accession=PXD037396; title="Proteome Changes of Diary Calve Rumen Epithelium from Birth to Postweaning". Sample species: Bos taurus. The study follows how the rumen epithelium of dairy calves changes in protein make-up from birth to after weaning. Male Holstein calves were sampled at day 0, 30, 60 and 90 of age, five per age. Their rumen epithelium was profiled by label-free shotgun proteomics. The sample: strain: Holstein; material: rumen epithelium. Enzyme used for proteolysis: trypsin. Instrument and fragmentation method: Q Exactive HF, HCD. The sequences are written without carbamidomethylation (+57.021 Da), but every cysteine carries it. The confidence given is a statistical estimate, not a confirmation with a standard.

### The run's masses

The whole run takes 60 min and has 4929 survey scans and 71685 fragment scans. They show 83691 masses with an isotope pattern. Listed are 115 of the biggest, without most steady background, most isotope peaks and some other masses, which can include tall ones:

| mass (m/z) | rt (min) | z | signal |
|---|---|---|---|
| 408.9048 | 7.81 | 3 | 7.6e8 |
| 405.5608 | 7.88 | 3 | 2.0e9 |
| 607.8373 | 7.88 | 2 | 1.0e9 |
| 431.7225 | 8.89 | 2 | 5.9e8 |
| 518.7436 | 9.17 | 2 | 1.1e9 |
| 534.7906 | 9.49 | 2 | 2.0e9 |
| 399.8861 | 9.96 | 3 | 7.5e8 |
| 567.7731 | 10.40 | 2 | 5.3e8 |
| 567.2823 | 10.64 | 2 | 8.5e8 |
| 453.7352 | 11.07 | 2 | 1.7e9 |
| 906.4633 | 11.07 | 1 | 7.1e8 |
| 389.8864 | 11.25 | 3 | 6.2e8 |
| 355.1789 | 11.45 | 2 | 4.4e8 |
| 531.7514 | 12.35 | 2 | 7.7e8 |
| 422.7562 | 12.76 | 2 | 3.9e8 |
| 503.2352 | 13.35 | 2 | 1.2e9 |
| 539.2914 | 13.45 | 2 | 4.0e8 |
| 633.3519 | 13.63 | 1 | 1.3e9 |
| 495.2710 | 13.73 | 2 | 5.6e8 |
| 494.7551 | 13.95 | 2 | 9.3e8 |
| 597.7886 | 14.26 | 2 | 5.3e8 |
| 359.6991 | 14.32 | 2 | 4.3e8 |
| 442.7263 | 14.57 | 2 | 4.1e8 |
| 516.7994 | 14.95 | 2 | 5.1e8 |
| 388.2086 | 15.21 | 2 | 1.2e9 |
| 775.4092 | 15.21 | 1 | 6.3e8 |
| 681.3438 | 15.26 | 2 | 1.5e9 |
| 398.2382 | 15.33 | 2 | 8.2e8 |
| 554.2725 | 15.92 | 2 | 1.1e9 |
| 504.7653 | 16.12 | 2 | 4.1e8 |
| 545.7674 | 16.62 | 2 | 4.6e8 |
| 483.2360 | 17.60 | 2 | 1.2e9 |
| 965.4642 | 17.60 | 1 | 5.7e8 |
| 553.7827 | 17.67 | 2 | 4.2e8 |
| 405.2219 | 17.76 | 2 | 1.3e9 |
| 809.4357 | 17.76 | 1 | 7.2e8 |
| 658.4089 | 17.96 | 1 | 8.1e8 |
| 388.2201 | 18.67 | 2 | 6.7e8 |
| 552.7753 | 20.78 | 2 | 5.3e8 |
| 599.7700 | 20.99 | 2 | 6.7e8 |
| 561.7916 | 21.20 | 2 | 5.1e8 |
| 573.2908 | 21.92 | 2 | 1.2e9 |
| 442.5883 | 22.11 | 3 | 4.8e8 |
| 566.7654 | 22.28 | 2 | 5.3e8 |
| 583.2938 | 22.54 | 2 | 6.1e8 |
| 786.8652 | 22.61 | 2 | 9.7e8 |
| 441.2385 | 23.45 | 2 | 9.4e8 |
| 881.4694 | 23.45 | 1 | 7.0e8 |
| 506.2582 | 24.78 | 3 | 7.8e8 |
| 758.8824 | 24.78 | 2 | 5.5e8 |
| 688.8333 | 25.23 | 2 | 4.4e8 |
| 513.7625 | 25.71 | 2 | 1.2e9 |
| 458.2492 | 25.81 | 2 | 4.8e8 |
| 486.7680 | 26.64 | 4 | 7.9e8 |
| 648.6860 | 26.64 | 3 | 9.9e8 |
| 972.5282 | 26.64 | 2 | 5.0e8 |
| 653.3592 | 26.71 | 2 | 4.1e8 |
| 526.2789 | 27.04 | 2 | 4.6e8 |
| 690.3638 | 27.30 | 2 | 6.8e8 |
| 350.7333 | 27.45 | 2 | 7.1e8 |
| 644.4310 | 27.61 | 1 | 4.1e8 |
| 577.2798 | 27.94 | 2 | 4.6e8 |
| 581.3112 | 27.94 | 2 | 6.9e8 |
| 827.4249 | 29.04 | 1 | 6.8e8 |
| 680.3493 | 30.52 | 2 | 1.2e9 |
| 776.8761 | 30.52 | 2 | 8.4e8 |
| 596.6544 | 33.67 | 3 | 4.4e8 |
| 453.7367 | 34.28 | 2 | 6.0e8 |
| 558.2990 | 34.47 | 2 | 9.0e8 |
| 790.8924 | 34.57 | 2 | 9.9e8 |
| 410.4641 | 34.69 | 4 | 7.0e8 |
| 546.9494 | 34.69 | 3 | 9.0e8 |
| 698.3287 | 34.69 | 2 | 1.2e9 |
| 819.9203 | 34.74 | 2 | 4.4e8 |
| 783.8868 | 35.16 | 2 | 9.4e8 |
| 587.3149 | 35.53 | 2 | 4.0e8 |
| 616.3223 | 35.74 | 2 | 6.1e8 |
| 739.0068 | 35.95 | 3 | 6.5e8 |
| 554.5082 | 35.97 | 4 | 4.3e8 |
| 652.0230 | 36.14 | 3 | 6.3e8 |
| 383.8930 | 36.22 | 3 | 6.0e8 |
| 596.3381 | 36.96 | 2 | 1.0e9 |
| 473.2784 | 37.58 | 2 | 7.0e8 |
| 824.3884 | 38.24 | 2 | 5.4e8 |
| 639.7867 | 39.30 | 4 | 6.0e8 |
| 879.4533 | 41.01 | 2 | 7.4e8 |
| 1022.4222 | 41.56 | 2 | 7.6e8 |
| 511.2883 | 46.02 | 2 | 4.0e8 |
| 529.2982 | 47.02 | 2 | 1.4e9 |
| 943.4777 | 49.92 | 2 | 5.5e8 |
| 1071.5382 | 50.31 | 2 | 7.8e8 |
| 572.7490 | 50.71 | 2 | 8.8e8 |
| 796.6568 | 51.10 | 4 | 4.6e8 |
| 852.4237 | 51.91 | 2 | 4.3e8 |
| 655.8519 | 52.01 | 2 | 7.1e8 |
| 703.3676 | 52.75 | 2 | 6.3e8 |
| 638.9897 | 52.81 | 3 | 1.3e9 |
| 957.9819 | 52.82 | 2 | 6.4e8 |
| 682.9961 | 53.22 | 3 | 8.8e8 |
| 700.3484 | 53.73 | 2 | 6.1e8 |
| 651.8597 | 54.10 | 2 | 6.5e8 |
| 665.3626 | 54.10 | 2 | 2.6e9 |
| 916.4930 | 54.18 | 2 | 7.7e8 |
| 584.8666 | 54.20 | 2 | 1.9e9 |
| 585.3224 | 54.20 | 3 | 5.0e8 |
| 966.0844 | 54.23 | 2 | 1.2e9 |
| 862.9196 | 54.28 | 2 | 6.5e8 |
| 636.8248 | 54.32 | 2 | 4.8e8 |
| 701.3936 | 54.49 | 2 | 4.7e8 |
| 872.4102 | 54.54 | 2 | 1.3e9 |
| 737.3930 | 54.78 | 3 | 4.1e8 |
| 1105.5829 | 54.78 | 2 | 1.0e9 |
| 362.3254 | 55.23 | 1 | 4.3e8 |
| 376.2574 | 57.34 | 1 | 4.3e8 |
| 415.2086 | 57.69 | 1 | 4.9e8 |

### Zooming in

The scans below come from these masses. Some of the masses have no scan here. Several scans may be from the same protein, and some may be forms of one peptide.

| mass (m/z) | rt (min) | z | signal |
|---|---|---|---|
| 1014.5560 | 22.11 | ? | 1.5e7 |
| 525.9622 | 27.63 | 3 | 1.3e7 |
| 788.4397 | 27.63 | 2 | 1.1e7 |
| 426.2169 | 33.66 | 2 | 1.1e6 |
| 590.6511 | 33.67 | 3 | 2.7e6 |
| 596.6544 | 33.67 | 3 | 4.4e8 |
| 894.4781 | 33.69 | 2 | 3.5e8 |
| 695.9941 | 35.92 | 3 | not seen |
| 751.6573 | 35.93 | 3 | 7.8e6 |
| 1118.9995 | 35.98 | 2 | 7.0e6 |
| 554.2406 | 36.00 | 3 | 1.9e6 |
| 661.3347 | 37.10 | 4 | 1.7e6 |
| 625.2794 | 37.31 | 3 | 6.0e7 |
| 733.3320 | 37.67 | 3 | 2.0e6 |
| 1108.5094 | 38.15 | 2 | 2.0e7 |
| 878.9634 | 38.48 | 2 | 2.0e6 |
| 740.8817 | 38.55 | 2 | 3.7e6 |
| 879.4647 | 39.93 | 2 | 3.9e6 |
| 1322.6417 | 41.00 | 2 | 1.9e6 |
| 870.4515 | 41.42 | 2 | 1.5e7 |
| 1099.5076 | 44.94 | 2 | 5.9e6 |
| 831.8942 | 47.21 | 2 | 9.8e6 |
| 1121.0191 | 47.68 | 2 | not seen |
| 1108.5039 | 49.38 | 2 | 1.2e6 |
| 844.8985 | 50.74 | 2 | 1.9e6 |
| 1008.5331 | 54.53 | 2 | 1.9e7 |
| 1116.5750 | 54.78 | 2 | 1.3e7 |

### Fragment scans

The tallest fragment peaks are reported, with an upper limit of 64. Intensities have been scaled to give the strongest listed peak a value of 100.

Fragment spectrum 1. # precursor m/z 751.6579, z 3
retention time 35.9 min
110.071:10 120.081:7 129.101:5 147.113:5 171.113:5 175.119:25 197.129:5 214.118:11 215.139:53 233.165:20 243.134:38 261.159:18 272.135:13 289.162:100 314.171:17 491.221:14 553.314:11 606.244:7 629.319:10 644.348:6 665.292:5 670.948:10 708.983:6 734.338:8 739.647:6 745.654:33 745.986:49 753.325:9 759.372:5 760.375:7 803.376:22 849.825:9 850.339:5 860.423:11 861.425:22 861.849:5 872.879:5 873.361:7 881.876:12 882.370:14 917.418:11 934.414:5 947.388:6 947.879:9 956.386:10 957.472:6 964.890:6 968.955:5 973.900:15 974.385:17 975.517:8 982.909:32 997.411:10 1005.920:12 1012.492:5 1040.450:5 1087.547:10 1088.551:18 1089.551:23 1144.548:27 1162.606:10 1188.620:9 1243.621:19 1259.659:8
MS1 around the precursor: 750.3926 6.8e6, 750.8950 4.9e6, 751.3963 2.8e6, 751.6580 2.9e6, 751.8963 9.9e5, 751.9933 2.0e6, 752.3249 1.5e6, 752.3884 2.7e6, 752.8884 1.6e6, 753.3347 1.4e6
Best hit: unknown

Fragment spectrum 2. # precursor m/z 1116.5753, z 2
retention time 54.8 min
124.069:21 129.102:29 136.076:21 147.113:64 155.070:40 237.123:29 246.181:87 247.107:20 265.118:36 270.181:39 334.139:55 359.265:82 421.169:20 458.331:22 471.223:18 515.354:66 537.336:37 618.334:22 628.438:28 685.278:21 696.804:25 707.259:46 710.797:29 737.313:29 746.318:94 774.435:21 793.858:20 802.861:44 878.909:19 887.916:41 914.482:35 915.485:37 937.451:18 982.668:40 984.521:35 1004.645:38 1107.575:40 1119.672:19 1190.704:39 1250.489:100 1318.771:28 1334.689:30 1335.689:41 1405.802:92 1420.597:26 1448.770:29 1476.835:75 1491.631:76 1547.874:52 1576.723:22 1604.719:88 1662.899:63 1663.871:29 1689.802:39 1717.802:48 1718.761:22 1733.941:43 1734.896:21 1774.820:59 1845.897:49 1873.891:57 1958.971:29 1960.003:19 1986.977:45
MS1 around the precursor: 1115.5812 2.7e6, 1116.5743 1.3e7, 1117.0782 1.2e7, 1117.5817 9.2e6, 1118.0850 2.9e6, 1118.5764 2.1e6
Best hit: YTSFADAASQADGLALIGVLVK with a sodium ion in place of a proton (+21.982 Da); the site is not settled
Reliability: strong
Fragment annotation: [(1250.489, "b(12)"), (1405.802, "y(14)"), (1604.719, "b(16)"), (246.181, "y(2)"), (359.265, "y(3)"), (1491.631, "b(15)"), (1476.835, "y(15)"), (515.354, "y(5)"), (147.113, "y(1)"), (1662.899, "y(17)"), (1774.820, "b(18)"), (1873.891, "b(19)"), (334.139, "b(3)-H2O"), (1547.874, "y(16)"), (1845.897, "a(19)"), (1717.802, "b(17)"), (1986.977, "b(20)"), (1733.941, "y(18)"), (1107.575, "precursor-H2O^2+"), (982.668, "y(10)"), (270.181, "internal-IGV"), (1190.704, "y(12)"), (1689.802, "a(17)"), (265.118, "b(2)"), (984.521, "y(20)^2+"), (237.123, "a(2)"), (1958.971, "a(20)"), (129.102, "y(1)-H2O"), (628.438, "y(6)"), (1318.771, "y(13)"), (1420.597, "b(14)"), (1576.723, "a(16)"), (458.331, "y(4)"), (136.076, "immonium Y"), (685.278, "b(6)"), (774.435, "y(16)^2+"), (421.169, "internal-SFAD"), (247.107, "b(2)-H2O"), (1119.672, "y(11)")]

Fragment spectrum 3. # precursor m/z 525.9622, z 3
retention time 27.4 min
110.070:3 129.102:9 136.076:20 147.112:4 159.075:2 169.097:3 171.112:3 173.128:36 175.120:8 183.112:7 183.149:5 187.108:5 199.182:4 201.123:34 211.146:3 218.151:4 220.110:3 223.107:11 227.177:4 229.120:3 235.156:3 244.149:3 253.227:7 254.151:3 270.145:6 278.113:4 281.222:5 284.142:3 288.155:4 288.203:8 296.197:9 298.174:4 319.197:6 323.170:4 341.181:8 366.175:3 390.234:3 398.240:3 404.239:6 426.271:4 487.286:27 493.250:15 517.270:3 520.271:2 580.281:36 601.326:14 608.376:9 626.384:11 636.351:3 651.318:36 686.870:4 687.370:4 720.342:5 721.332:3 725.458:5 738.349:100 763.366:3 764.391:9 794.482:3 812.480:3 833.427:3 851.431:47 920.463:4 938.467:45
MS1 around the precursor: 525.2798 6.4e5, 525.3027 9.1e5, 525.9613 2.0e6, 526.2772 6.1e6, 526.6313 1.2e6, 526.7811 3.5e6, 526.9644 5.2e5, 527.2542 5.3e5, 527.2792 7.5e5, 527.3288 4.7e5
Best hit: SLKPLSVSYNPATAK
Reliability: very strong
Fragment annotation: [(851.431, "y(8)"), (173.128, "a(2)"), (201.123, "b(2)"), (487.286, "y(5)"), (136.076, "immonium Y"), (601.326, "y(6)"), (626.384, "b(6)"), (129.102, "y(1)-H2O"), (764.391, "y(7)"), (608.376, "b(6)-H2O"), (341.181, "internal-PATA"), (183.112, "b(2)-H2O"), (319.197, "y(3)"), (270.145, "internal-PAT"), (187.108, "y(4)-NH3^2+"), (725.458, "b(7)"), (298.174, "internal-PLS"), (218.151, "y(2)"), (426.271, "b(4)"), (147.112, "y(1)"), (812.480, "b(8)"), (794.482, "b(8)-H2O"), (244.149, "y(5)^2+"), (833.427, "y(8)-H2O"), (390.234, "y(4)"), (398.240, "b(8)-NH3^2+")]

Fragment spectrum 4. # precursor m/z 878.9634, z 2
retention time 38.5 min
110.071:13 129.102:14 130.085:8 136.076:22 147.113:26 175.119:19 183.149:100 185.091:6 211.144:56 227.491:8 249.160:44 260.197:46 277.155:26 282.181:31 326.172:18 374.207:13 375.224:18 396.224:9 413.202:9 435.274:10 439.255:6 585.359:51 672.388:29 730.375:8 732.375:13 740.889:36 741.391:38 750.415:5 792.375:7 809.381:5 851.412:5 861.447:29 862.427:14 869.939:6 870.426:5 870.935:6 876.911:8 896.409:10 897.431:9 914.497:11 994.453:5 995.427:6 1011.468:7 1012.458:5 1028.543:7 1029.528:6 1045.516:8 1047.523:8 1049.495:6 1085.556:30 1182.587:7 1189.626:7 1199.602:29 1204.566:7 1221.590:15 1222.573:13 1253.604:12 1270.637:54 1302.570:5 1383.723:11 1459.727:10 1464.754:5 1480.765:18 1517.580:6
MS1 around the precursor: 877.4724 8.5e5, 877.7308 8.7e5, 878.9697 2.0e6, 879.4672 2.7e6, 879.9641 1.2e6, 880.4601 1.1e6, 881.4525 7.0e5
Best hit: LYPIANGNNQSPIDIK
Reliability: very strong
Fragment annotation: [(183.149, "internal-PI-CO"), (211.144, "internal-PI"), (1270.637, "y(12)"), (585.359, "y(5)"), (260.197, "y(2)"), (249.160, "a(2)"), (741.391, "y(14)^2+ M+1"), (740.889, "y(14)^2+"), (282.181, "internal-PIA"), (1199.602, "y(11)"), (672.388, "y(6)"), (147.113, "y(1)"), (277.155, "b(2)"), (136.076, "immonium Y"), (1480.765, "y(14)"), (375.224, "y(3)"), (326.172, "internal-PID"), (129.102, "y(1)-H2O"), (732.375, "y(14)-NH3^2+"), (374.207, "b(3)"), (1253.604, "y(12)-NH3"), (914.497, "y(8)"), (1383.723, "y(13)"), (413.202, "internal-SPID"), (396.224, "internal-PIAN"), (130.085, "y(1)-NH3"), (1028.543, "y(9)"), (1182.587, "y(11)-NH3"), (439.255, "internal-PIDI"), (185.091, "internal-SP")]

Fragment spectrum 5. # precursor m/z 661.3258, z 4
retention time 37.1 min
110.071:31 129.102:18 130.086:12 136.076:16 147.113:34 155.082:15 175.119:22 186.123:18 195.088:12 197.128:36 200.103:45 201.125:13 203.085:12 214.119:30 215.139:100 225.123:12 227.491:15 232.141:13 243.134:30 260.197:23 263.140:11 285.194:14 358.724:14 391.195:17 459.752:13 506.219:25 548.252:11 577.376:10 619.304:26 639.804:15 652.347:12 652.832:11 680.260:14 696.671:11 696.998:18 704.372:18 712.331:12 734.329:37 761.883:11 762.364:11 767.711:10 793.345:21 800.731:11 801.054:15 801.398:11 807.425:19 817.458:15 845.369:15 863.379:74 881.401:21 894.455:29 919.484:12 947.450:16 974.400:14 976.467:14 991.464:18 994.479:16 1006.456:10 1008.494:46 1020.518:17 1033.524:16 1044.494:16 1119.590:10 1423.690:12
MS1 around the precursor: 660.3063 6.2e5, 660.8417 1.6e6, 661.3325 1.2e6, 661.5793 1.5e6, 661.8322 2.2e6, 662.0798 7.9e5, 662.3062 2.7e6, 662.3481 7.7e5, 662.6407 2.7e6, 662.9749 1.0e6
Best hit: EIVNVGHSFHVNFEDSDNRSVLK
Reliability: very strong
Fragment annotation: [(215.139, "a(2)"), (147.113, "y(1)"), (110.071, "immonium H"), (243.134, "b(2)"), (260.197, "y(2)"), (129.102, "y(1)-H2O"), (1033.524, "y(9)"), (947.450, "y(16)^2+"), (1044.494, "y(18)^2+"), (358.724, "y(6)^2+"), (459.752, "y(8)^2+"), (712.331, "y(12)^2+"), (1423.690, "y(12)"), (225.123, "b(2)-H2O"), (130.086, "y(1)-NH3"), (696.671, "y(18)^3+"), (761.883, "y(13)^2+"), (800.731, "y(21)^3+"), (767.711, "y(20)^3+")]

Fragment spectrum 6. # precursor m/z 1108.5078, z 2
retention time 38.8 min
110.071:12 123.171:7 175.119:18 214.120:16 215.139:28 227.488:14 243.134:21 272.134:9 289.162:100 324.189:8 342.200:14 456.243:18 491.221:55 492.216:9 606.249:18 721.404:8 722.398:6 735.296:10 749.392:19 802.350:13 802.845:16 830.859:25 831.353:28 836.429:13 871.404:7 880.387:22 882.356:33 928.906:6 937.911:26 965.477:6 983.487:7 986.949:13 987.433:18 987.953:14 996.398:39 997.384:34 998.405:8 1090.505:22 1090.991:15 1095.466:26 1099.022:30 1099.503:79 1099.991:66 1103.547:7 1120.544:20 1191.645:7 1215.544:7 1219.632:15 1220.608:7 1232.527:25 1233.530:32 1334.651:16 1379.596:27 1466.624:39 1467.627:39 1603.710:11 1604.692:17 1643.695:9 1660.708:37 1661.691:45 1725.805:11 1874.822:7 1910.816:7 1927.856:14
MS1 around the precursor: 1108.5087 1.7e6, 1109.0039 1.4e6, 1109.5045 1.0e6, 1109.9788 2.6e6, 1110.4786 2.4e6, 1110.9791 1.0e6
Best hit: EIVNVGHSFHVNFEDSDNR isolated at M+1
Reliability: strong
Fragment annotation: [(289.162, "y(2)"), (1099.503, "precursor-NH3^2+"), (491.221, "y(4)"), (996.398, "y(8)"), (1467.627, "y(12) M+1"), (1466.624, "y(12)"), (1660.708, "y(14)"), (882.356, "y(7)"), (1233.530, "y(10) M+1"), (1099.022, "precursor-H2O^2+"), (215.139, "a(2)"), (1379.596, "y(11)"), (1095.466, "y(9)"), (830.859, "y(14)^2+"), (1232.527, "y(10)"), (880.387, "y(15)^2+"), (243.134, "b(2)"), (1120.544, "b(10)"), (749.392, "b(7)"), (175.119, "y(1)"), (606.249, "y(5)"), (456.243, "b(4)"), (214.120, "internal-VN"), (802.845, "y(13)^2+ M+1"), (1219.632, "b(11)"), (342.200, "b(3)"), (836.429, "b(8)"), (986.949, "y(17)^2+"), (802.350, "y(13)^2+"), (110.071, "immonium H"), (1603.710, "y(13)"), (735.296, "y(6)"), (1643.695, "y(14)-NH3"), (272.134, "y(2)-NH3"), (721.404, "a(7)"), (324.189, "b(3)-H2O"), (983.487, "b(9)"), (965.477, "b(9)-H2O"), (928.906, "y(16)-NH3^2+")]

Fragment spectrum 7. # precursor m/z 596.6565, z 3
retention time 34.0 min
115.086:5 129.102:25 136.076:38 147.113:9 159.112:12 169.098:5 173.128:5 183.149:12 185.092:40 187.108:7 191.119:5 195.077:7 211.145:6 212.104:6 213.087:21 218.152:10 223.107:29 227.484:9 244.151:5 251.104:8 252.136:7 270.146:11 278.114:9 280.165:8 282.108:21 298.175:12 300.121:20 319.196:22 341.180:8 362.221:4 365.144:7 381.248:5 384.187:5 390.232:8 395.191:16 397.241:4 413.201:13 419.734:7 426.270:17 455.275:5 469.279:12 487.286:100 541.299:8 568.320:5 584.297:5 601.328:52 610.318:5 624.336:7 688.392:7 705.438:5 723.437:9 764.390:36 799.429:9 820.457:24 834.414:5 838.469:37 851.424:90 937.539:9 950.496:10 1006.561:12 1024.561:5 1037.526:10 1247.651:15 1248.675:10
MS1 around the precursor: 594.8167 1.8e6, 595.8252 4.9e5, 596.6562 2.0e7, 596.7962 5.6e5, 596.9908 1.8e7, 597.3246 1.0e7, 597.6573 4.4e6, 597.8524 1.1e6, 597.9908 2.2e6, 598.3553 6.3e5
Compared with scan 3, this peptide measures about 212.08 Da heavier. The peaks in common include scan 3's y(2), y(3), y(4), y(5), y(5)^2+, y(6), y(7) and y(8). Moved by the same mass: scan 3's b(2) to 413.201 (b(4) here), b(6) to 838.469 (b(8) here), b(7) to 937.539 (b(9) here), b(8) to 1024.561 (b(10) here).
Best hit: DPSLKPLSVSYNPATAK
Reliability: very strong
Fragment annotation: [(487.286, "y(5)"), (851.424, "y(8)"), (601.328, "y(6)"), (185.092, "a(2)"), (136.076, "immonium Y"), (838.469, "b(8)"), (764.390, "y(7)"), (223.107, "internal-SY-CO"), (129.102, "y(1)-H2O"), (820.457, "b(8)-H2O"), (319.196, "y(3)"), (282.108, "b(3)-H2O"), (213.087, "b(2)"), (300.121, "b(3)"), (426.270, "internal-PSLK"), (395.191, "b(4)-H2O"), (1247.651, "y(12)"), (413.201, "b(4)"), (298.175, "internal-PSL"), (469.279, "b(9)^2+"), (183.149, "internal-PL-CO"), (1006.561, "b(10)-H2O"), (270.146, "internal-PAT"), (1037.526, "y(10)"), (950.496, "y(9)"), (218.152, "y(2)"), (278.114, "internal-YN"), (937.539, "b(9)"), (147.113, "y(1)"), (341.180, "internal-PATA"), (390.232, "y(4)"), (541.299, "b(5)"), (251.104, "internal-SY"), (280.165, "internal-PSL-H2O"), (624.336, "y(12)^2+"), (187.108, "y(4)-NH3^2+"), (195.077, "b(2)-H2O"), (252.136, "internal-PAT-H2O"), (419.734, "b(8)^2+"), (688.392, "y(13)^2+"), (365.144, "internal-SYN"), (211.145, "internal-PL"), (212.104, "internal-NP"), (169.098, "internal-PA"), (384.187, "internal-NPAT"), (584.297, "y(6)-NH3"), (834.414, "y(8)-NH3"), (244.151, "y(5)^2+"), (1024.561, "b(10)")]

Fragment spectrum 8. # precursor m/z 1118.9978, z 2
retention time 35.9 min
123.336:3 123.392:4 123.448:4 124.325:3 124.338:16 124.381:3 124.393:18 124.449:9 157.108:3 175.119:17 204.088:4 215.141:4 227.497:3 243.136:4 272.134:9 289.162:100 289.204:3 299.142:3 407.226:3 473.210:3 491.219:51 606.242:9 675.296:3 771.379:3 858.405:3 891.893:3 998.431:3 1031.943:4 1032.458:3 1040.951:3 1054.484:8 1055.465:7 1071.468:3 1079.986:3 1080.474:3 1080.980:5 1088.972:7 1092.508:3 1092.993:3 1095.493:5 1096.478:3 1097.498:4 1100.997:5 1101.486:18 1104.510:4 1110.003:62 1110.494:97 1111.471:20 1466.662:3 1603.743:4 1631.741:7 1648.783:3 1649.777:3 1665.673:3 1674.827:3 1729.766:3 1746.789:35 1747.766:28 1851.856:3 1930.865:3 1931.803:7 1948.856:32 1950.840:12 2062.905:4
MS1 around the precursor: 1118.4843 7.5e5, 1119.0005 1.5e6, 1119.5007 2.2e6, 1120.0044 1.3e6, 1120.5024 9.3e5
Best hit: no peptide assigned

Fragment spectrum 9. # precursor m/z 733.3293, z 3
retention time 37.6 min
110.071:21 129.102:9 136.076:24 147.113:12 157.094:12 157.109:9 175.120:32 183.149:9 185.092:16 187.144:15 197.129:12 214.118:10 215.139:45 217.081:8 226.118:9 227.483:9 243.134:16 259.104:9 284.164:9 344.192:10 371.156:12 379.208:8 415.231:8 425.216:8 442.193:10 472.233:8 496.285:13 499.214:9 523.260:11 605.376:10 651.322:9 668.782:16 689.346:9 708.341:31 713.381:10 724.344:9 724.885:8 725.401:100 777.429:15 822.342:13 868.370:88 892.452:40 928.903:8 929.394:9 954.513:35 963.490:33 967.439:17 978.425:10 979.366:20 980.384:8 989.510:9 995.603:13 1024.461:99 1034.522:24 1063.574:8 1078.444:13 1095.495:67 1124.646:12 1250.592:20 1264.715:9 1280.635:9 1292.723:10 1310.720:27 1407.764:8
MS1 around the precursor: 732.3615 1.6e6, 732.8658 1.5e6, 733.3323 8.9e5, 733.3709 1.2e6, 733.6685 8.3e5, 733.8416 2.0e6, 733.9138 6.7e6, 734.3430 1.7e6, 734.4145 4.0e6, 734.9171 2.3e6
Best hit: EIVNVGHSFHVNFEDSDN(-17.03)R
Reliability: very weak
Could also be: EIVNVGHSFHVN(-17.03)FEDSDNR [very weak]
Fragment annotation for the leading candidate: [(215.139, "a(2)"), (175.120, "y(1)"), (110.071, "immonium H"), (979.366, "y(8)"), (243.134, "b(2)"), (822.342, "y(14)^2+"), (1078.444, "y(9)"), (978.425, "y(17)^2+"), (157.109, "y(1)-H2O"), (928.903, "y(16)^2+")]

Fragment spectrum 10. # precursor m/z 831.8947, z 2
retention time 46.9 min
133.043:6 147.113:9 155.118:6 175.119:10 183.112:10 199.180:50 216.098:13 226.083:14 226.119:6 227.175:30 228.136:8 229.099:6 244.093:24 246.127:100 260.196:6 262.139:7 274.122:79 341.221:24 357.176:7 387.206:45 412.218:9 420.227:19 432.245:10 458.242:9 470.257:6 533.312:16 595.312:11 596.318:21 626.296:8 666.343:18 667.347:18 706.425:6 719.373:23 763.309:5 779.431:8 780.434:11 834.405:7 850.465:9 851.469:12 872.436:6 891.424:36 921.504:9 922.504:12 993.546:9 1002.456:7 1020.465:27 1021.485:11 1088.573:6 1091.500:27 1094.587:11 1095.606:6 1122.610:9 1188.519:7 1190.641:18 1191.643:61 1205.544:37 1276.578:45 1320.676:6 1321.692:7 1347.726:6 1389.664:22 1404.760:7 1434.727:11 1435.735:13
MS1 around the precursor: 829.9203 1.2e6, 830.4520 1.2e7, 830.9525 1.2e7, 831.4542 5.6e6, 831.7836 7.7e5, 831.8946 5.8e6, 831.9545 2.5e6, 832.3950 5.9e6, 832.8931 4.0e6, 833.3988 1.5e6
Best hit: CLLANAEGDGELCIK
Reliability: very strong
Fragment annotation: [(246.127, "a(2)"), (274.122, "b(2)"), (199.180, "internal-LL-CO"), (1276.578, "y(12)"), (387.206, "b(3)"), (1205.544, "y(11)"), (891.424, "y(8)"), (227.175, "internal-LL"), (1091.500, "y(10)"), (1020.465, "y(9)"), (719.373, "y(6)"), (1389.664, "y(13)"), (420.227, "y(3)"), (533.312, "y(4)"), (458.242, "b(4)"), (147.113, "y(1)"), (626.296, "b(6)-NH3"), (1188.519, "y(11)-NH3"), (834.405, "y(7)"), (1002.456, "y(9)-H2O"), (133.043, "a(1)"), (260.196, "y(2)")]

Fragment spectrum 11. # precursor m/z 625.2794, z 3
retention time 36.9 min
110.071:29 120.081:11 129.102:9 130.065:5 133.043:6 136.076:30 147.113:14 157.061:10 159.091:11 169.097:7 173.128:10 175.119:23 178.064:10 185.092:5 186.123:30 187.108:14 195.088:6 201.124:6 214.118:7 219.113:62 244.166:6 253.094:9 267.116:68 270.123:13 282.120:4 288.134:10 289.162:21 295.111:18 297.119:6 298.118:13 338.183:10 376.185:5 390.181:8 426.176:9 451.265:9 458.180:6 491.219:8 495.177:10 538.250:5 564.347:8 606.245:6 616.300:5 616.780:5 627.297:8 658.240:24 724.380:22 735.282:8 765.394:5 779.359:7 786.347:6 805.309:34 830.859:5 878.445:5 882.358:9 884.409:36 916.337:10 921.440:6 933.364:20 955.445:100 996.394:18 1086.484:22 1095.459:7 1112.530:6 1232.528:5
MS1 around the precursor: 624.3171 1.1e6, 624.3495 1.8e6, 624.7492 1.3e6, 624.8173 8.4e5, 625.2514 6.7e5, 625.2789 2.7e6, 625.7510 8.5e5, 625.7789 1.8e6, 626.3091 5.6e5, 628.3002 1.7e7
Best hit: NVGHSFHVNFEDSDNR
Reliability: very strong
Fragment annotation: [(186.123, "a(2)"), (110.071, "immonium H"), (175.119, "y(1)"), (289.162, "y(2)"), (295.111, "y(5)-NH3^2+"), (996.394, "y(8)"), (120.081, "immonium F"), (882.358, "y(7)"), (491.219, "y(4)"), (735.282, "y(6)"), (390.181, "b(7)^2+"), (779.359, "b(7)"), (214.118, "b(2)"), (1095.459, "y(9)"), (606.245, "y(5)"), (830.859, "y(14)^2+"), (1232.528, "y(10)"), (282.120, "internal-GHS")]

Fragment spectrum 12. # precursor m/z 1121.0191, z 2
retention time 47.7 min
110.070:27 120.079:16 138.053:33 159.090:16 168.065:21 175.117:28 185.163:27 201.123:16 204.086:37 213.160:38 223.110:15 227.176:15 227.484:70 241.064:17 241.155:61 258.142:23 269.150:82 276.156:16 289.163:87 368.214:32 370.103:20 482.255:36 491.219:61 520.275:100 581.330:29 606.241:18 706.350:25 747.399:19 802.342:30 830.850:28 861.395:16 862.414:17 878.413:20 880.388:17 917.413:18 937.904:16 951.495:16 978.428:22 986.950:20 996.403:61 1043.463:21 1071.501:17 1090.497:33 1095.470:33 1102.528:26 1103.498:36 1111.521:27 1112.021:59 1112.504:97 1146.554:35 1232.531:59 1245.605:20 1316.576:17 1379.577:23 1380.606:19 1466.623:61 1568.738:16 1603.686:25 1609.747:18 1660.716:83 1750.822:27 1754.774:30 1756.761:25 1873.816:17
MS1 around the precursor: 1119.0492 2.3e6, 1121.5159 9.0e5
Against scan 11, this peptide measures about 367.21 Da heavier. Shared peaks include that scan's y(1), y(2), y(4), y(5), y(8), y(9), y(10) and y(14)^2+. Shifted by that mass: scan 11's b(2) to 581.330 (b(5) here), b(7) to 1146.554 (b(10) here).
Best hit: (+26.02)-EIVNVGHSFHVNFEDSDNR
Reliability: strong
Fragment annotation: [(1112.504, "precursor-NH3^2+"), (289.163, "y(2)"), (1660.716, "y(14)"), (269.150, "b(2)"), (1466.623, "y(12)"), (996.403, "y(8)"), (491.219, "y(4)"), (241.155, "a(2)"), (1232.531, "y(10)"), (1112.021, "precursor-H2O^2+"), (213.160, "internal-IV"), (482.255, "b(4)"), (1146.554, "b(10)"), (1095.470, "y(9)"), (368.214, "b(3)"), (802.342, "y(13)^2+"), (581.330, "b(5)"), (175.117, "y(1)"), (830.850, "y(14)^2+"), (185.163, "internal-IV-CO"), (1750.822, "b(15)"), (110.070, "immonium H"), (1603.686, "y(13)"), (1379.577, "y(11)"), (978.428, "y(17)-NH3^2+"), (986.950, "y(17)^2+"), (606.241, "y(5)"), (1873.816, "y(16)"), (880.388, "y(15)^2+"), (120.079, "immonium F")]

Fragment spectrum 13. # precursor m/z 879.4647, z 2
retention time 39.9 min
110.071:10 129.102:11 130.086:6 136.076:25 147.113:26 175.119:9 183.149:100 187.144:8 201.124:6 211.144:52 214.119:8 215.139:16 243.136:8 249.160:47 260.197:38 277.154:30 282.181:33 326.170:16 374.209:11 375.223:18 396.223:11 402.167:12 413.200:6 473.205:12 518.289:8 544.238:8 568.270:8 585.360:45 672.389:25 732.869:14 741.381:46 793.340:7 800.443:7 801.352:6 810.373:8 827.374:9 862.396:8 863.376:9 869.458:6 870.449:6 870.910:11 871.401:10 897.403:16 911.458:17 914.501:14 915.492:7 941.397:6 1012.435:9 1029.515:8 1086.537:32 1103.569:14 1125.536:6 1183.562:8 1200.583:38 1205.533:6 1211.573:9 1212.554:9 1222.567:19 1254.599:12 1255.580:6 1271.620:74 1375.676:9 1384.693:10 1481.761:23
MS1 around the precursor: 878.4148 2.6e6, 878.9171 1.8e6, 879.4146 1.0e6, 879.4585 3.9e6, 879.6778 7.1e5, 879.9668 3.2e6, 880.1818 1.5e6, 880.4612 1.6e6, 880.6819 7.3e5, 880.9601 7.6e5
Relative to scan 4, this peptide measures about 1.00 Da heavier. Shared peaks include that scan's b(2), b(3), y(1), y(2), y(3), y(5), y(6) and y(8). Shifted by that mass, divided by the ion's charge: scan 4's y(11) to 1200.583, y(12) to 1271.620, y(14) to 1481.761, y(14)^2+ to 741.381.
Best hit: LYPIANGN(+0.98)NQSPIDIK
Reliability: moderate
Could also be: LYPIANGNN(+0.98)QSPIDIK [very weak]
Fragment annotation for the leading candidate: [(183.149, "internal-PI-CO"), (1271.620, "y(12)"), (211.144, "internal-PI"), (249.160, "a(2)"), (741.381, "y(14)^2+"), (585.360, "y(5)"), (1200.583, "y(11)"), (260.197, "y(2)"), (282.181, "internal-PIA"), (277.154, "b(2)"), (147.113, "y(1)"), (136.076, "immonium Y"), (672.389, "y(6)"), (1481.761, "y(14)"), (375.223, "y(3)"), (326.170, "internal-PID"), (732.869, "y(14)-NH3^2+"), (914.501, "y(8)"), (1254.599, "y(12)-NH3"), (129.102, "y(1)-H2O"), (374.209, "b(3)"), (396.223, "internal-PIAN"), (1384.693, "y(13)"), (568.270, "internal-PIANGN(+0.98)"), (1029.515, "y(9)"), (1183.562, "y(11)-NH3"), (800.443, "y(7)"), (130.086, "y(1)-NH3"), (413.200, "internal-SPID"), (870.449, "precursor-H2O^2+")]

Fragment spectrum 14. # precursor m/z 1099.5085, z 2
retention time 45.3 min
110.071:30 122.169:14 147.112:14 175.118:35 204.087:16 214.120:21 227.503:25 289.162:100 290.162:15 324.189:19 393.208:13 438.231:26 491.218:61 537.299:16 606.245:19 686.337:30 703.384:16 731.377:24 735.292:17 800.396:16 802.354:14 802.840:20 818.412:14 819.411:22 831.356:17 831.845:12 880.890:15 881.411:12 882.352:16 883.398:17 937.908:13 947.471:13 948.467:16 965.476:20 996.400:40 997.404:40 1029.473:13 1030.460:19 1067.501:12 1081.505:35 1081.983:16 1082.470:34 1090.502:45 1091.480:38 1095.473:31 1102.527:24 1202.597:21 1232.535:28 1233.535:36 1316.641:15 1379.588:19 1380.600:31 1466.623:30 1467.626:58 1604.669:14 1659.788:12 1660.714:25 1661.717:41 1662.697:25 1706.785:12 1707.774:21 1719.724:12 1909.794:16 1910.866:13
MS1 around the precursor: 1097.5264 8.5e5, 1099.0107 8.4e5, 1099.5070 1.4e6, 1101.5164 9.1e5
Best hit: no peptide assigned

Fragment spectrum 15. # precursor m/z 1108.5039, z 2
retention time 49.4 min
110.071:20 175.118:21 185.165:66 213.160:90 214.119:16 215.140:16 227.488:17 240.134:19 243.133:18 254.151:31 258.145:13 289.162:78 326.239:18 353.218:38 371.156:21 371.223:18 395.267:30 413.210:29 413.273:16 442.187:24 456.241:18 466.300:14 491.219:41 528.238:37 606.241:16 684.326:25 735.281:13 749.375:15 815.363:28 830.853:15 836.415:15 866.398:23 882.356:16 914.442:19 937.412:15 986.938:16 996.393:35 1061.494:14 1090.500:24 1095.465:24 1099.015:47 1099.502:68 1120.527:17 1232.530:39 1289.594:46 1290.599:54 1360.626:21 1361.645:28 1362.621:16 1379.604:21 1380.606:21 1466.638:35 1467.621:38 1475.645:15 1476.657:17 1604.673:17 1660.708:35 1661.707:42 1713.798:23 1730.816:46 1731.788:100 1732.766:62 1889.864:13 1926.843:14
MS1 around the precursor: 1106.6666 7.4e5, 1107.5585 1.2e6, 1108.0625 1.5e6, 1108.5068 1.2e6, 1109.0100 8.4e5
Best hit: EIVNVGHSFHVNFEDSDNR isolated at M+1
Reliability: strong
Fragment annotation: [(289.162, "y(2)"), (1099.502, "precursor-NH3^2+"), (1099.015, "precursor-H2O^2+"), (1661.707, "y(14) M+1"), (491.219, "y(4)"), (1232.530, "y(10)"), (996.393, "y(8)"), (1660.708, "y(14)"), (1466.638, "y(12)"), (1095.465, "y(9)"), (1380.606, "y(11) M+1"), (175.118, "y(1)"), (1379.604, "y(11)"), (110.071, "immonium H"), (456.241, "b(4)"), (243.133, "b(2)"), (215.140, "a(2)"), (606.241, "y(5)"), (986.938, "y(17)^2+"), (882.356, "y(7)"), (836.415, "b(8)"), (937.412, "y(16)^2+"), (830.853, "y(14)^2+"), (1926.843, "b(17)"), (735.281, "y(6)")]

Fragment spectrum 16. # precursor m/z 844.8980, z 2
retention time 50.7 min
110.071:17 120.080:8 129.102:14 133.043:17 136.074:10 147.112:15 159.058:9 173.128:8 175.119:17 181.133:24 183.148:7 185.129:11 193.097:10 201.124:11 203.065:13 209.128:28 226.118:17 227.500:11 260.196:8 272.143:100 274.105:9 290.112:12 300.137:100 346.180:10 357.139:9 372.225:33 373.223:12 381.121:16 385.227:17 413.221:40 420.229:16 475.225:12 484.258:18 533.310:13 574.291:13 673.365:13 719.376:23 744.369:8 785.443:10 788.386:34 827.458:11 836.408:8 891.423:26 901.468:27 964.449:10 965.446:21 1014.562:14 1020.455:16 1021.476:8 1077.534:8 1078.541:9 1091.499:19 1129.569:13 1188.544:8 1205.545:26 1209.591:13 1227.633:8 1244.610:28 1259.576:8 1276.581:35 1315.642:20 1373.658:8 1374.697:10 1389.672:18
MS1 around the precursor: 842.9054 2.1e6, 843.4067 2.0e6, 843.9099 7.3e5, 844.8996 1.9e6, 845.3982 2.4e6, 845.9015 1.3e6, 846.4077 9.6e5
Against scan 10, this peptide measures about 26.01 Da heavier. Recurring here: that scan's y(3), y(4), y(6), y(8), y(10), y(11), y(12) and y(13). Shifted by that mass: that scan's b(2) to 300.137, b(3) to 413.221, b(4) to 484.258.
Best hit: (+26.02)-CLLANAEGDGELCIK
Reliability: strong
Fragment annotation: [(300.137, "b(2)"), (272.143, "a(2)"), (413.221, "b(3)"), (1276.581, "y(12)"), (1205.545, "y(11)"), (891.423, "y(8)"), (719.376, "y(6)"), (1091.499, "y(10)"), (1389.672, "y(13)"), (484.258, "b(4)"), (385.227, "a(3)"), (133.043, "immonium C(cam)"), (420.229, "y(3)"), (147.112, "y(1)"), (129.102, "y(1)-H2O"), (533.310, "y(4)"), (185.129, "internal-LA"), (159.058, "a(1)"), (260.196, "y(2)")]

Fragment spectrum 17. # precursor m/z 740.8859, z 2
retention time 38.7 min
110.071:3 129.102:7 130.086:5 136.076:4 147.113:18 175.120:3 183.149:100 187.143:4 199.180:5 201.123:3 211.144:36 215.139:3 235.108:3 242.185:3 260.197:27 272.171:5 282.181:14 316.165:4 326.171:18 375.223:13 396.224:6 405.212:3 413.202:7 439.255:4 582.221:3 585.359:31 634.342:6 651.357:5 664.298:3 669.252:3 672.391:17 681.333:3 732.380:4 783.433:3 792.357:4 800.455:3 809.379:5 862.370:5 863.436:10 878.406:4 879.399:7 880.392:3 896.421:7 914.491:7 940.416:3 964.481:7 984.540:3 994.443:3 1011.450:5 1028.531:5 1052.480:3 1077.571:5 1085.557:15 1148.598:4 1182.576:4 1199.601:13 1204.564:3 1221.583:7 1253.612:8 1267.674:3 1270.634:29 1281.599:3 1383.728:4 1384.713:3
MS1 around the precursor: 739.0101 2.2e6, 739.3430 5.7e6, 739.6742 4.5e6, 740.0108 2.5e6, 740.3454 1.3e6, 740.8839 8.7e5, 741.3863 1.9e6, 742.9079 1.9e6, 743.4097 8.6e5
Relative to scan 4, the neutral mass is about 276.15 Da lighter. Shared peaks include that scan's y(3), y(5), y(6), y(8), y(9), y(11), y(12) and y(13).
Best hit: PIANGNNQSPIDIK
Reliability: very strong
Fragment annotation: [(183.149, "a(2)"), (211.144, "b(2)"), (585.359, "y(5)"), (1270.634, "y(12)"), (260.197, "y(2)"), (326.171, "internal-PID"), (147.113, "y(1)"), (672.391, "y(6)"), (1085.557, "y(10)"), (282.181, "b(3)"), (375.223, "y(3)"), (1199.601, "y(11)"), (1253.612, "y(12)-NH3"), (896.421, "b(9)"), (129.102, "y(1)-H2O"), (1221.583, "b(12)"), (413.202, "internal-SPID"), (879.399, "b(9)-NH3"), (914.491, "y(8)"), (396.224, "b(4)"), (130.086, "y(1)-NH3"), (1028.531, "y(9)"), (1182.576, "y(11)-NH3"), (878.406, "b(9)-H2O"), (439.255, "internal-PIDI"), (792.357, "b(8)-NH3"), (1383.728, "y(13)"), (732.380, "precursor-NH3^2+"), (1204.564, "b(12)-NH3"), (800.455, "y(7)"), (783.433, "y(7)-NH3"), (681.333, "b(7)"), (242.185, "y(2)-H2O"), (664.298, "b(7)-NH3")]

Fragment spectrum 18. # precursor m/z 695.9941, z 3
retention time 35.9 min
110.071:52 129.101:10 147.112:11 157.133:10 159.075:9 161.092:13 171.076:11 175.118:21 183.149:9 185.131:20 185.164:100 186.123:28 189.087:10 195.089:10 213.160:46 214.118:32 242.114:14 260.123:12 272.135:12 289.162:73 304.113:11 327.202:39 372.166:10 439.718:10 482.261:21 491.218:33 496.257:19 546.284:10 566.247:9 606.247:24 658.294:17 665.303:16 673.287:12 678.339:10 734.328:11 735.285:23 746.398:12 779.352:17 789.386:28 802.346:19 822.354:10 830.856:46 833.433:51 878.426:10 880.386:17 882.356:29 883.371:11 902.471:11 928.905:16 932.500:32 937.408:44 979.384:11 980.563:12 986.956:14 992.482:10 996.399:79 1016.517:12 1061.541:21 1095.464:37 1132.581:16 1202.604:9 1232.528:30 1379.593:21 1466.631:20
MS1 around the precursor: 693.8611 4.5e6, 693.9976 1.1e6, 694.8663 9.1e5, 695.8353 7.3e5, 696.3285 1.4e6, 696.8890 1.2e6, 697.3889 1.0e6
Against scan 11, this peptide measures about 212.14 Da heavier. Shared peaks include that scan's y(4), y(5), y(6), y(7), y(8), y(9), y(10) and y(14)^2+. Shifted by that mass, divided by the ion's charge: scan 11's b(7)^2+ to 496.257 (b(9)^2+ here).
Best hit: IVNVGHSFHVNFEDSDNR
Reliability: very strong
Fragment annotation: [(185.164, "a(2)"), (996.399, "y(8)"), (289.162, "y(2)"), (110.071, "immonium H"), (213.160, "b(2)"), (830.856, "y(14)^2+"), (937.408, "y(16)^2+"), (327.202, "b(3)"), (1095.464, "y(9)"), (491.218, "y(4)"), (214.118, "internal-VN"), (1232.528, "y(10)"), (882.356, "y(7)"), (789.386, "b(14)-H2O^2+"), (186.123, "internal-VN-CO"), (606.247, "y(5)"), (735.285, "y(6)"), (175.118, "y(1)"), (1379.593, "y(11)"), (1466.631, "y(12)"), (802.346, "y(13)^2+"), (496.257, "b(9)^2+"), (880.386, "y(15)^2+"), (928.905, "y(16)-NH3^2+"), (986.956, "y(17)^2+"), (272.135, "y(2)-NH3"), (979.384, "y(8)-NH3"), (372.166, "internal-HSF"), (195.089, "internal-GH")]

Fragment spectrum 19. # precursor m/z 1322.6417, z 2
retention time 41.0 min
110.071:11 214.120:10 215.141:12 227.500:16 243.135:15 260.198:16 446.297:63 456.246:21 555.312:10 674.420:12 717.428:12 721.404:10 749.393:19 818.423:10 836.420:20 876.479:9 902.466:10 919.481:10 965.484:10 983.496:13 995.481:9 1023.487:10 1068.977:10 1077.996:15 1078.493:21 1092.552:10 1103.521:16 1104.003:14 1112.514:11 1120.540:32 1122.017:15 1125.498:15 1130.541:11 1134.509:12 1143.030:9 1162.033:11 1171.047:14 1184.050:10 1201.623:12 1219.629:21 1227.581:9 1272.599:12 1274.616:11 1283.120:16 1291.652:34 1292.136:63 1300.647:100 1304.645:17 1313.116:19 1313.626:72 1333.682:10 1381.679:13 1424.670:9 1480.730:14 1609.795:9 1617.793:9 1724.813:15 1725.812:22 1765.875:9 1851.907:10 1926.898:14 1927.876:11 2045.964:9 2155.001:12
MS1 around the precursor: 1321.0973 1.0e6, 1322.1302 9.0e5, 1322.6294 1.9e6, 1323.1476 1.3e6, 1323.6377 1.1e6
Best hit: EIVNVGHSFHVNFEDSDN(+0.98)RSVLK isolated at M+1
Reliability: strong
Fragment annotation: [(1313.626, "precursor-NH3^2+"), (446.297, "y(4)"), (1120.540, "b(10)"), (1725.812, "b(15) M+1"), (1219.629, "b(11)"), (456.246, "b(4)"), (836.420, "b(8)"), (749.393, "b(7)"), (1313.116, "precursor-H2O^2+"), (260.198, "y(2)"), (1103.521, "b(10)-NH3"), (1724.813, "b(15)"), (243.135, "b(2)"), (1480.730, "b(13)"), (1926.898, "b(17)"), (983.496, "b(9)"), (215.141, "a(2)"), (1134.509, "b(20)-NH3^2+"), (1201.623, "b(11)-H2O"), (717.428, "y(6)"), (110.071, "immonium H"), (919.481, "y(8)"), (1184.050, "b(21)-NH3^2+"), (555.312, "b(5)"), (902.466, "y(8)-NH3"), (965.484, "b(9)-H2O"), (214.120, "internal-VN"), (1333.682, "b(12)"), (721.404, "a(7)"), (818.423, "b(8)-H2O"), (1424.670, "y(12)"), (1609.795, "b(14)"), (1143.030, "b(20)^2+")]

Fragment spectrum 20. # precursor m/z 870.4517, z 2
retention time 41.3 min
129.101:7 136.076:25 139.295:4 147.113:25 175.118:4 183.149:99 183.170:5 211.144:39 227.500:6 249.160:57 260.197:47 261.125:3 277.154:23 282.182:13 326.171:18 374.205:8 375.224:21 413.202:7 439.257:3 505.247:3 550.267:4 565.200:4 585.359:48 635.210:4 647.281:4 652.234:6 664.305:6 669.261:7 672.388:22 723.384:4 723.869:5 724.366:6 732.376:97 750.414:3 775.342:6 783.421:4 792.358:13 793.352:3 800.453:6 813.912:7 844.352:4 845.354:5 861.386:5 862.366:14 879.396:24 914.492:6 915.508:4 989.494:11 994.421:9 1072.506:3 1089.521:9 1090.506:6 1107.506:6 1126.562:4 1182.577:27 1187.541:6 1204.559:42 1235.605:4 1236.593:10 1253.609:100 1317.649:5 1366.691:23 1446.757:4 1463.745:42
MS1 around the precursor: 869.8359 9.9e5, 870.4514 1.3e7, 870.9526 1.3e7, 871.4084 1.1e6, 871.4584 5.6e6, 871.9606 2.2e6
Best hit: LYPIANGN(-17.03)NQSPIDIK
Reliability: very weak
Could also be: LYPIAN(-17.03)GNNQSPIDIK [very weak]
Fragment annotation for the leading candidate: [(1253.609, "y(12)"), (183.149, "internal-PI-CO"), (732.376, "y(14)^2+"), (249.160, "a(2)"), (585.359, "y(5)"), (260.197, "y(2)"), (1463.745, "y(14)"), (211.144, "internal-PI"), (1182.577, "y(11)"), (147.113, "y(1)"), (136.076, "immonium Y"), (1366.691, "y(13)"), (277.154, "b(2)"), (672.388, "y(6)"), (375.224, "y(3)"), (326.171, "internal-PID"), (282.182, "internal-PIA"), (1236.593, "y(12)-NH3"), (374.205, "b(3)"), (413.202, "internal-SPID"), (813.912, "y(15)^2+"), (129.101, "y(1)-H2O"), (800.453, "y(7)"), (914.492, "y(8)"), (724.366, "y(14)-NH3^2+ M+1"), (723.869, "y(14)-NH3^2+"), (783.421, "y(7)-NH3"), (1235.605, "y(12)-H2O"), (439.257, "internal-PIDI"), (261.125, "internal-YP")]

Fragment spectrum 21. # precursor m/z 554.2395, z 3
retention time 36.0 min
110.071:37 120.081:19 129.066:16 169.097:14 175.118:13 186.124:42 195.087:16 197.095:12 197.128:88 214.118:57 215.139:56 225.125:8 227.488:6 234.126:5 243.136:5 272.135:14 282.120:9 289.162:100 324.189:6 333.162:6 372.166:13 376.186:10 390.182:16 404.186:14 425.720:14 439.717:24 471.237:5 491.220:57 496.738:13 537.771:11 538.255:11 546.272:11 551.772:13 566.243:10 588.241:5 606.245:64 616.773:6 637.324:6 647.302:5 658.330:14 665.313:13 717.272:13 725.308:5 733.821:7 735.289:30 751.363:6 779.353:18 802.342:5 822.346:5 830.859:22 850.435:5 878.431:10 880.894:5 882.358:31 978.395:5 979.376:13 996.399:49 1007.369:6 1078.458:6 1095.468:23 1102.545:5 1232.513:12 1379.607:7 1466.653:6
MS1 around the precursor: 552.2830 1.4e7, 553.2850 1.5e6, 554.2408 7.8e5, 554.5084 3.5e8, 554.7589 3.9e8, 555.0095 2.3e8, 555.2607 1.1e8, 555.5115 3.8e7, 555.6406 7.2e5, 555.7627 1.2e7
Against scan 11, the neutral mass is about 213.12 Da lighter. Recurring here: that scan's y(2), y(4), y(5), y(6), y(7), y(8), y(9) and y(10). Moved by the same mass: scan 11's b(7) to 566.243 (b(5) here).
Best hit: GHSFHVNFEDSDNR
Reliability: very strong
Fragment annotation: [(289.162, "y(2)"), (606.245, "y(5)"), (214.118, "internal-VN"), (491.220, "y(4)"), (996.399, "y(8)"), (186.124, "internal-VN-CO"), (110.071, "immonium H"), (882.358, "y(7)"), (735.289, "y(6)"), (1095.468, "y(9)"), (830.859, "precursor^2+"), (120.081, "immonium F"), (779.353, "b(7)"), (390.182, "b(7)^2+"), (195.087, "b(2)"), (404.186, "y(3)"), (272.135, "y(2)-NH3"), (372.166, "internal-HSF"), (717.272, "y(6)-H2O"), (979.376, "y(8)-NH3"), (175.118, "y(1)"), (665.313, "b(6)"), (1232.513, "y(10)"), (538.255, "a(5)"), (566.243, "b(5)"), (282.120, "b(3)"), (1379.607, "y(11)"), (733.821, "y(12)^2+"), (333.162, "b(6)^2+"), (751.363, "a(7)"), (1078.458, "y(9)-NH3"), (616.773, "y(10)^2+"), (725.308, "y(12)-NH3^2+"), (588.241, "y(5)-H2O"), (471.237, "internal-SFHV"), (978.395, "y(8)-H2O"), (647.302, "b(6)-H2O"), (802.342, "y(13)^2+")]

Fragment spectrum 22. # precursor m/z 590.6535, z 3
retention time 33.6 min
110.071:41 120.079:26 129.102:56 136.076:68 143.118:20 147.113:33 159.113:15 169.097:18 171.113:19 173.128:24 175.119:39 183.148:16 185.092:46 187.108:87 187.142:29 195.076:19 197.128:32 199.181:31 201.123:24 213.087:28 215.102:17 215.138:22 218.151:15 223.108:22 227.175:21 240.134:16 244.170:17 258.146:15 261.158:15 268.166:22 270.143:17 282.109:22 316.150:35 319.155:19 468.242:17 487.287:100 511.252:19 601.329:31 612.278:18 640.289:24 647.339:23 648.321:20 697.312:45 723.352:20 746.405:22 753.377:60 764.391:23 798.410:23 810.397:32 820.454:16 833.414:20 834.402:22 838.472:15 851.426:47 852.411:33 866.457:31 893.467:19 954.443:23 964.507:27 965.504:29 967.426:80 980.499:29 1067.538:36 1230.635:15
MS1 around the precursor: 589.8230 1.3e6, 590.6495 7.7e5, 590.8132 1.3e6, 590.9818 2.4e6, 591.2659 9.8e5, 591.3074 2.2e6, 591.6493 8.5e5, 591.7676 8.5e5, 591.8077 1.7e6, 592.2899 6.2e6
Best hit: DPS(-18.01)LKPLSVSYNPATAK
Reliability: very weak
Could also be: DPSLKPLS(-18.01)VSYNPATAK [very weak]; D(-18.01)PSLKPLSVSYNPATAK [very weak]; DPSLKPLSVS(-18.01)YNPATAK [very weak]
Fragment annotation for the leading candidate: [(487.287, "y(5)"), (187.108, "y(4)-NH3^2+"), (136.076, "immonium Y"), (129.102, "y(1)-H2O"), (851.426, "y(8)"), (185.092, "a(2)"), (147.113, "y(1)"), (601.329, "y(6)"), (213.087, "b(2)"), (201.123, "y(2)-NH3"), (647.339, "internal-PLSVSY"), (764.391, "y(7)"), (282.109, "b(3)"), (834.402, "y(8)-NH3"), (833.414, "y(8)-H2O"), (195.076, "b(2)-H2O"), (270.143, "internal-PAT"), (820.454, "b(8)"), (1230.635, "y(12)-NH3"), (218.151, "y(2)")]

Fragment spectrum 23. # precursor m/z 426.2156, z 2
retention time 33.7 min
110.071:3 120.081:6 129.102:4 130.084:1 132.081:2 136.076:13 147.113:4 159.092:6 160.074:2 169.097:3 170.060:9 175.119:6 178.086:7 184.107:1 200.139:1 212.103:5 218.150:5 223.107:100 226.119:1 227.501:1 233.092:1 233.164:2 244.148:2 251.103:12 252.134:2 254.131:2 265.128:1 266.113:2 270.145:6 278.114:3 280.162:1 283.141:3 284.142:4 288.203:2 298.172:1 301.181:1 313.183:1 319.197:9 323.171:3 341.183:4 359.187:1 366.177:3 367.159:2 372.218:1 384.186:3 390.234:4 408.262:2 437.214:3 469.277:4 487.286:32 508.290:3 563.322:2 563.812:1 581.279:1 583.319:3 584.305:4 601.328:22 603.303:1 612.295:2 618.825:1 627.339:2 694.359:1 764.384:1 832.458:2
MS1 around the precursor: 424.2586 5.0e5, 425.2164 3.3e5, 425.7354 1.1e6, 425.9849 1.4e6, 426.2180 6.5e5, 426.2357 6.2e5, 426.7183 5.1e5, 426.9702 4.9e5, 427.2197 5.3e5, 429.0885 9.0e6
Against scan 3, this peptide measures about 724.45 Da lighter. The peaks in common include that scan's y(1), y(2), y(3), y(4), y(5), y(5)^2+, y(6) and y(7).
Best hit: SYNPATAK
Reliability: very strong
Fragment annotation: [(223.107, "a(2)"), (487.286, "y(5)"), (601.328, "y(6)"), (136.076, "immonium Y"), (251.103, "b(2)"), (319.197, "y(3)"), (270.145, "internal-PAT"), (212.103, "internal-NP"), (218.150, "y(2)"), (584.305, "y(6)-NH3"), (469.277, "y(5)-H2O"), (390.234, "y(4)"), (129.102, "y(1)-H2O"), (147.113, "y(1)"), (341.183, "internal-PATA"), (583.319, "y(6)-H2O"), (384.186, "internal-NPAT"), (169.097, "internal-PA"), (283.141, "internal-NPA"), (278.114, "internal-YN"), (244.148, "y(5)^2+"), (252.134, "internal-PAT-H2O"), (184.107, "internal-NP-CO"), (233.092, "b(2)-H2O"), (764.384, "y(7)"), (130.084, "y(1)-NH3"), (200.139, "y(2)-H2O")]

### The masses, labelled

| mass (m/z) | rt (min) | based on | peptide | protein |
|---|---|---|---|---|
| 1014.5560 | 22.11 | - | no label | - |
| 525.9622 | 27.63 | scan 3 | SLKPLSVSYNPATAK | CA1 |
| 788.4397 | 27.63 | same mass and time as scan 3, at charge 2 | SLKPLSVSYNPATAK | CA1 |
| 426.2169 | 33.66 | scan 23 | SYNPATAK | CA1 |
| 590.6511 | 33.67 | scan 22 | DPS(-18.01)LKPLSVSYNPATAK (site uncertain) | CA1 |
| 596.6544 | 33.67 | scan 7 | DPSLKPLSVSYNPATAK | CA1 |
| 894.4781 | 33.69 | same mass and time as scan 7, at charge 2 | DPSLKPLSVSYNPATAK | CA1 |
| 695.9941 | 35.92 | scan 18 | IVNVGHSFHVNFEDSDNR | CA1 |
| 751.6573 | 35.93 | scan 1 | no label | - |
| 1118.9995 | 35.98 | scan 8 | no label | - |
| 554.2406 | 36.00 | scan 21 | GHSFHVNFEDSDNR | CA1 |
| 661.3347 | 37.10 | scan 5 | EIVNVGHSFHVNFEDSDNRSVLK | CA1 |
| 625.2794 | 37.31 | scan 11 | NVGHSFHVNFEDSDNR | CA1 |
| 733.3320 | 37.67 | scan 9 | EIVNVGHSFHVNFEDSDN(-17.03)R (only a guess) | CA1, if the peptide is right |
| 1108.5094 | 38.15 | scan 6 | EIVNVGHSFHVNFEDSDNR isolated at M+1 | CA1 |
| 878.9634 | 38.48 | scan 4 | LYPIANGNNQSPIDIK | CA1 |
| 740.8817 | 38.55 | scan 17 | PIANGNNQSPIDIK | CA1 |
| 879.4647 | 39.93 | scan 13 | LYPIANGN(+0.98)NQSPIDIK (site uncertain) | CA1 |
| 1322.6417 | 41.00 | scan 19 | EIVNVGHSFHVNFEDSDN(+0.98)RSVLK isolated at M+1 | CA1 |
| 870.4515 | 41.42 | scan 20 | LYPIANGN(-17.03)NQSPIDIK (only a guess) | CA1, if the peptide is right |
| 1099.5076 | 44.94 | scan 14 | no label | - |
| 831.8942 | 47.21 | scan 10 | CLLANAEGDGELCIK | a variant or close relative of CA1 |
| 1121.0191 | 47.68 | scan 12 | (+26.02)-EIVNVGHSFHVNFEDSDNR | CA1 |
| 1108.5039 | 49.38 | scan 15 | EIVNVGHSFHVNFEDSDNR isolated at M+1 | CA1 |
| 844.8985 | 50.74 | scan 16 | (+26.02)-CLLANAEGDGELCIK | a variant or close relative of CA1 |
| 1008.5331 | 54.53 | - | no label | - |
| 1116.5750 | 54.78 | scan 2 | YTSFADAASQADGLALIGVLVK + a sodium ion in place of a proton (+21.982 Da) (site open) | a variant or close relative of CA1 |

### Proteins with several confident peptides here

- Scans 2, 3, 4, 5, 6, 7, 10, 11, 12, 13, 15, 16, 17, 18, 19, 21, 22 and 23: 12 peptides of Carbonic anhydrase 1 (CA1, Q1LZA1) or of its close relatives. Scans 9 and 20 may belong here too.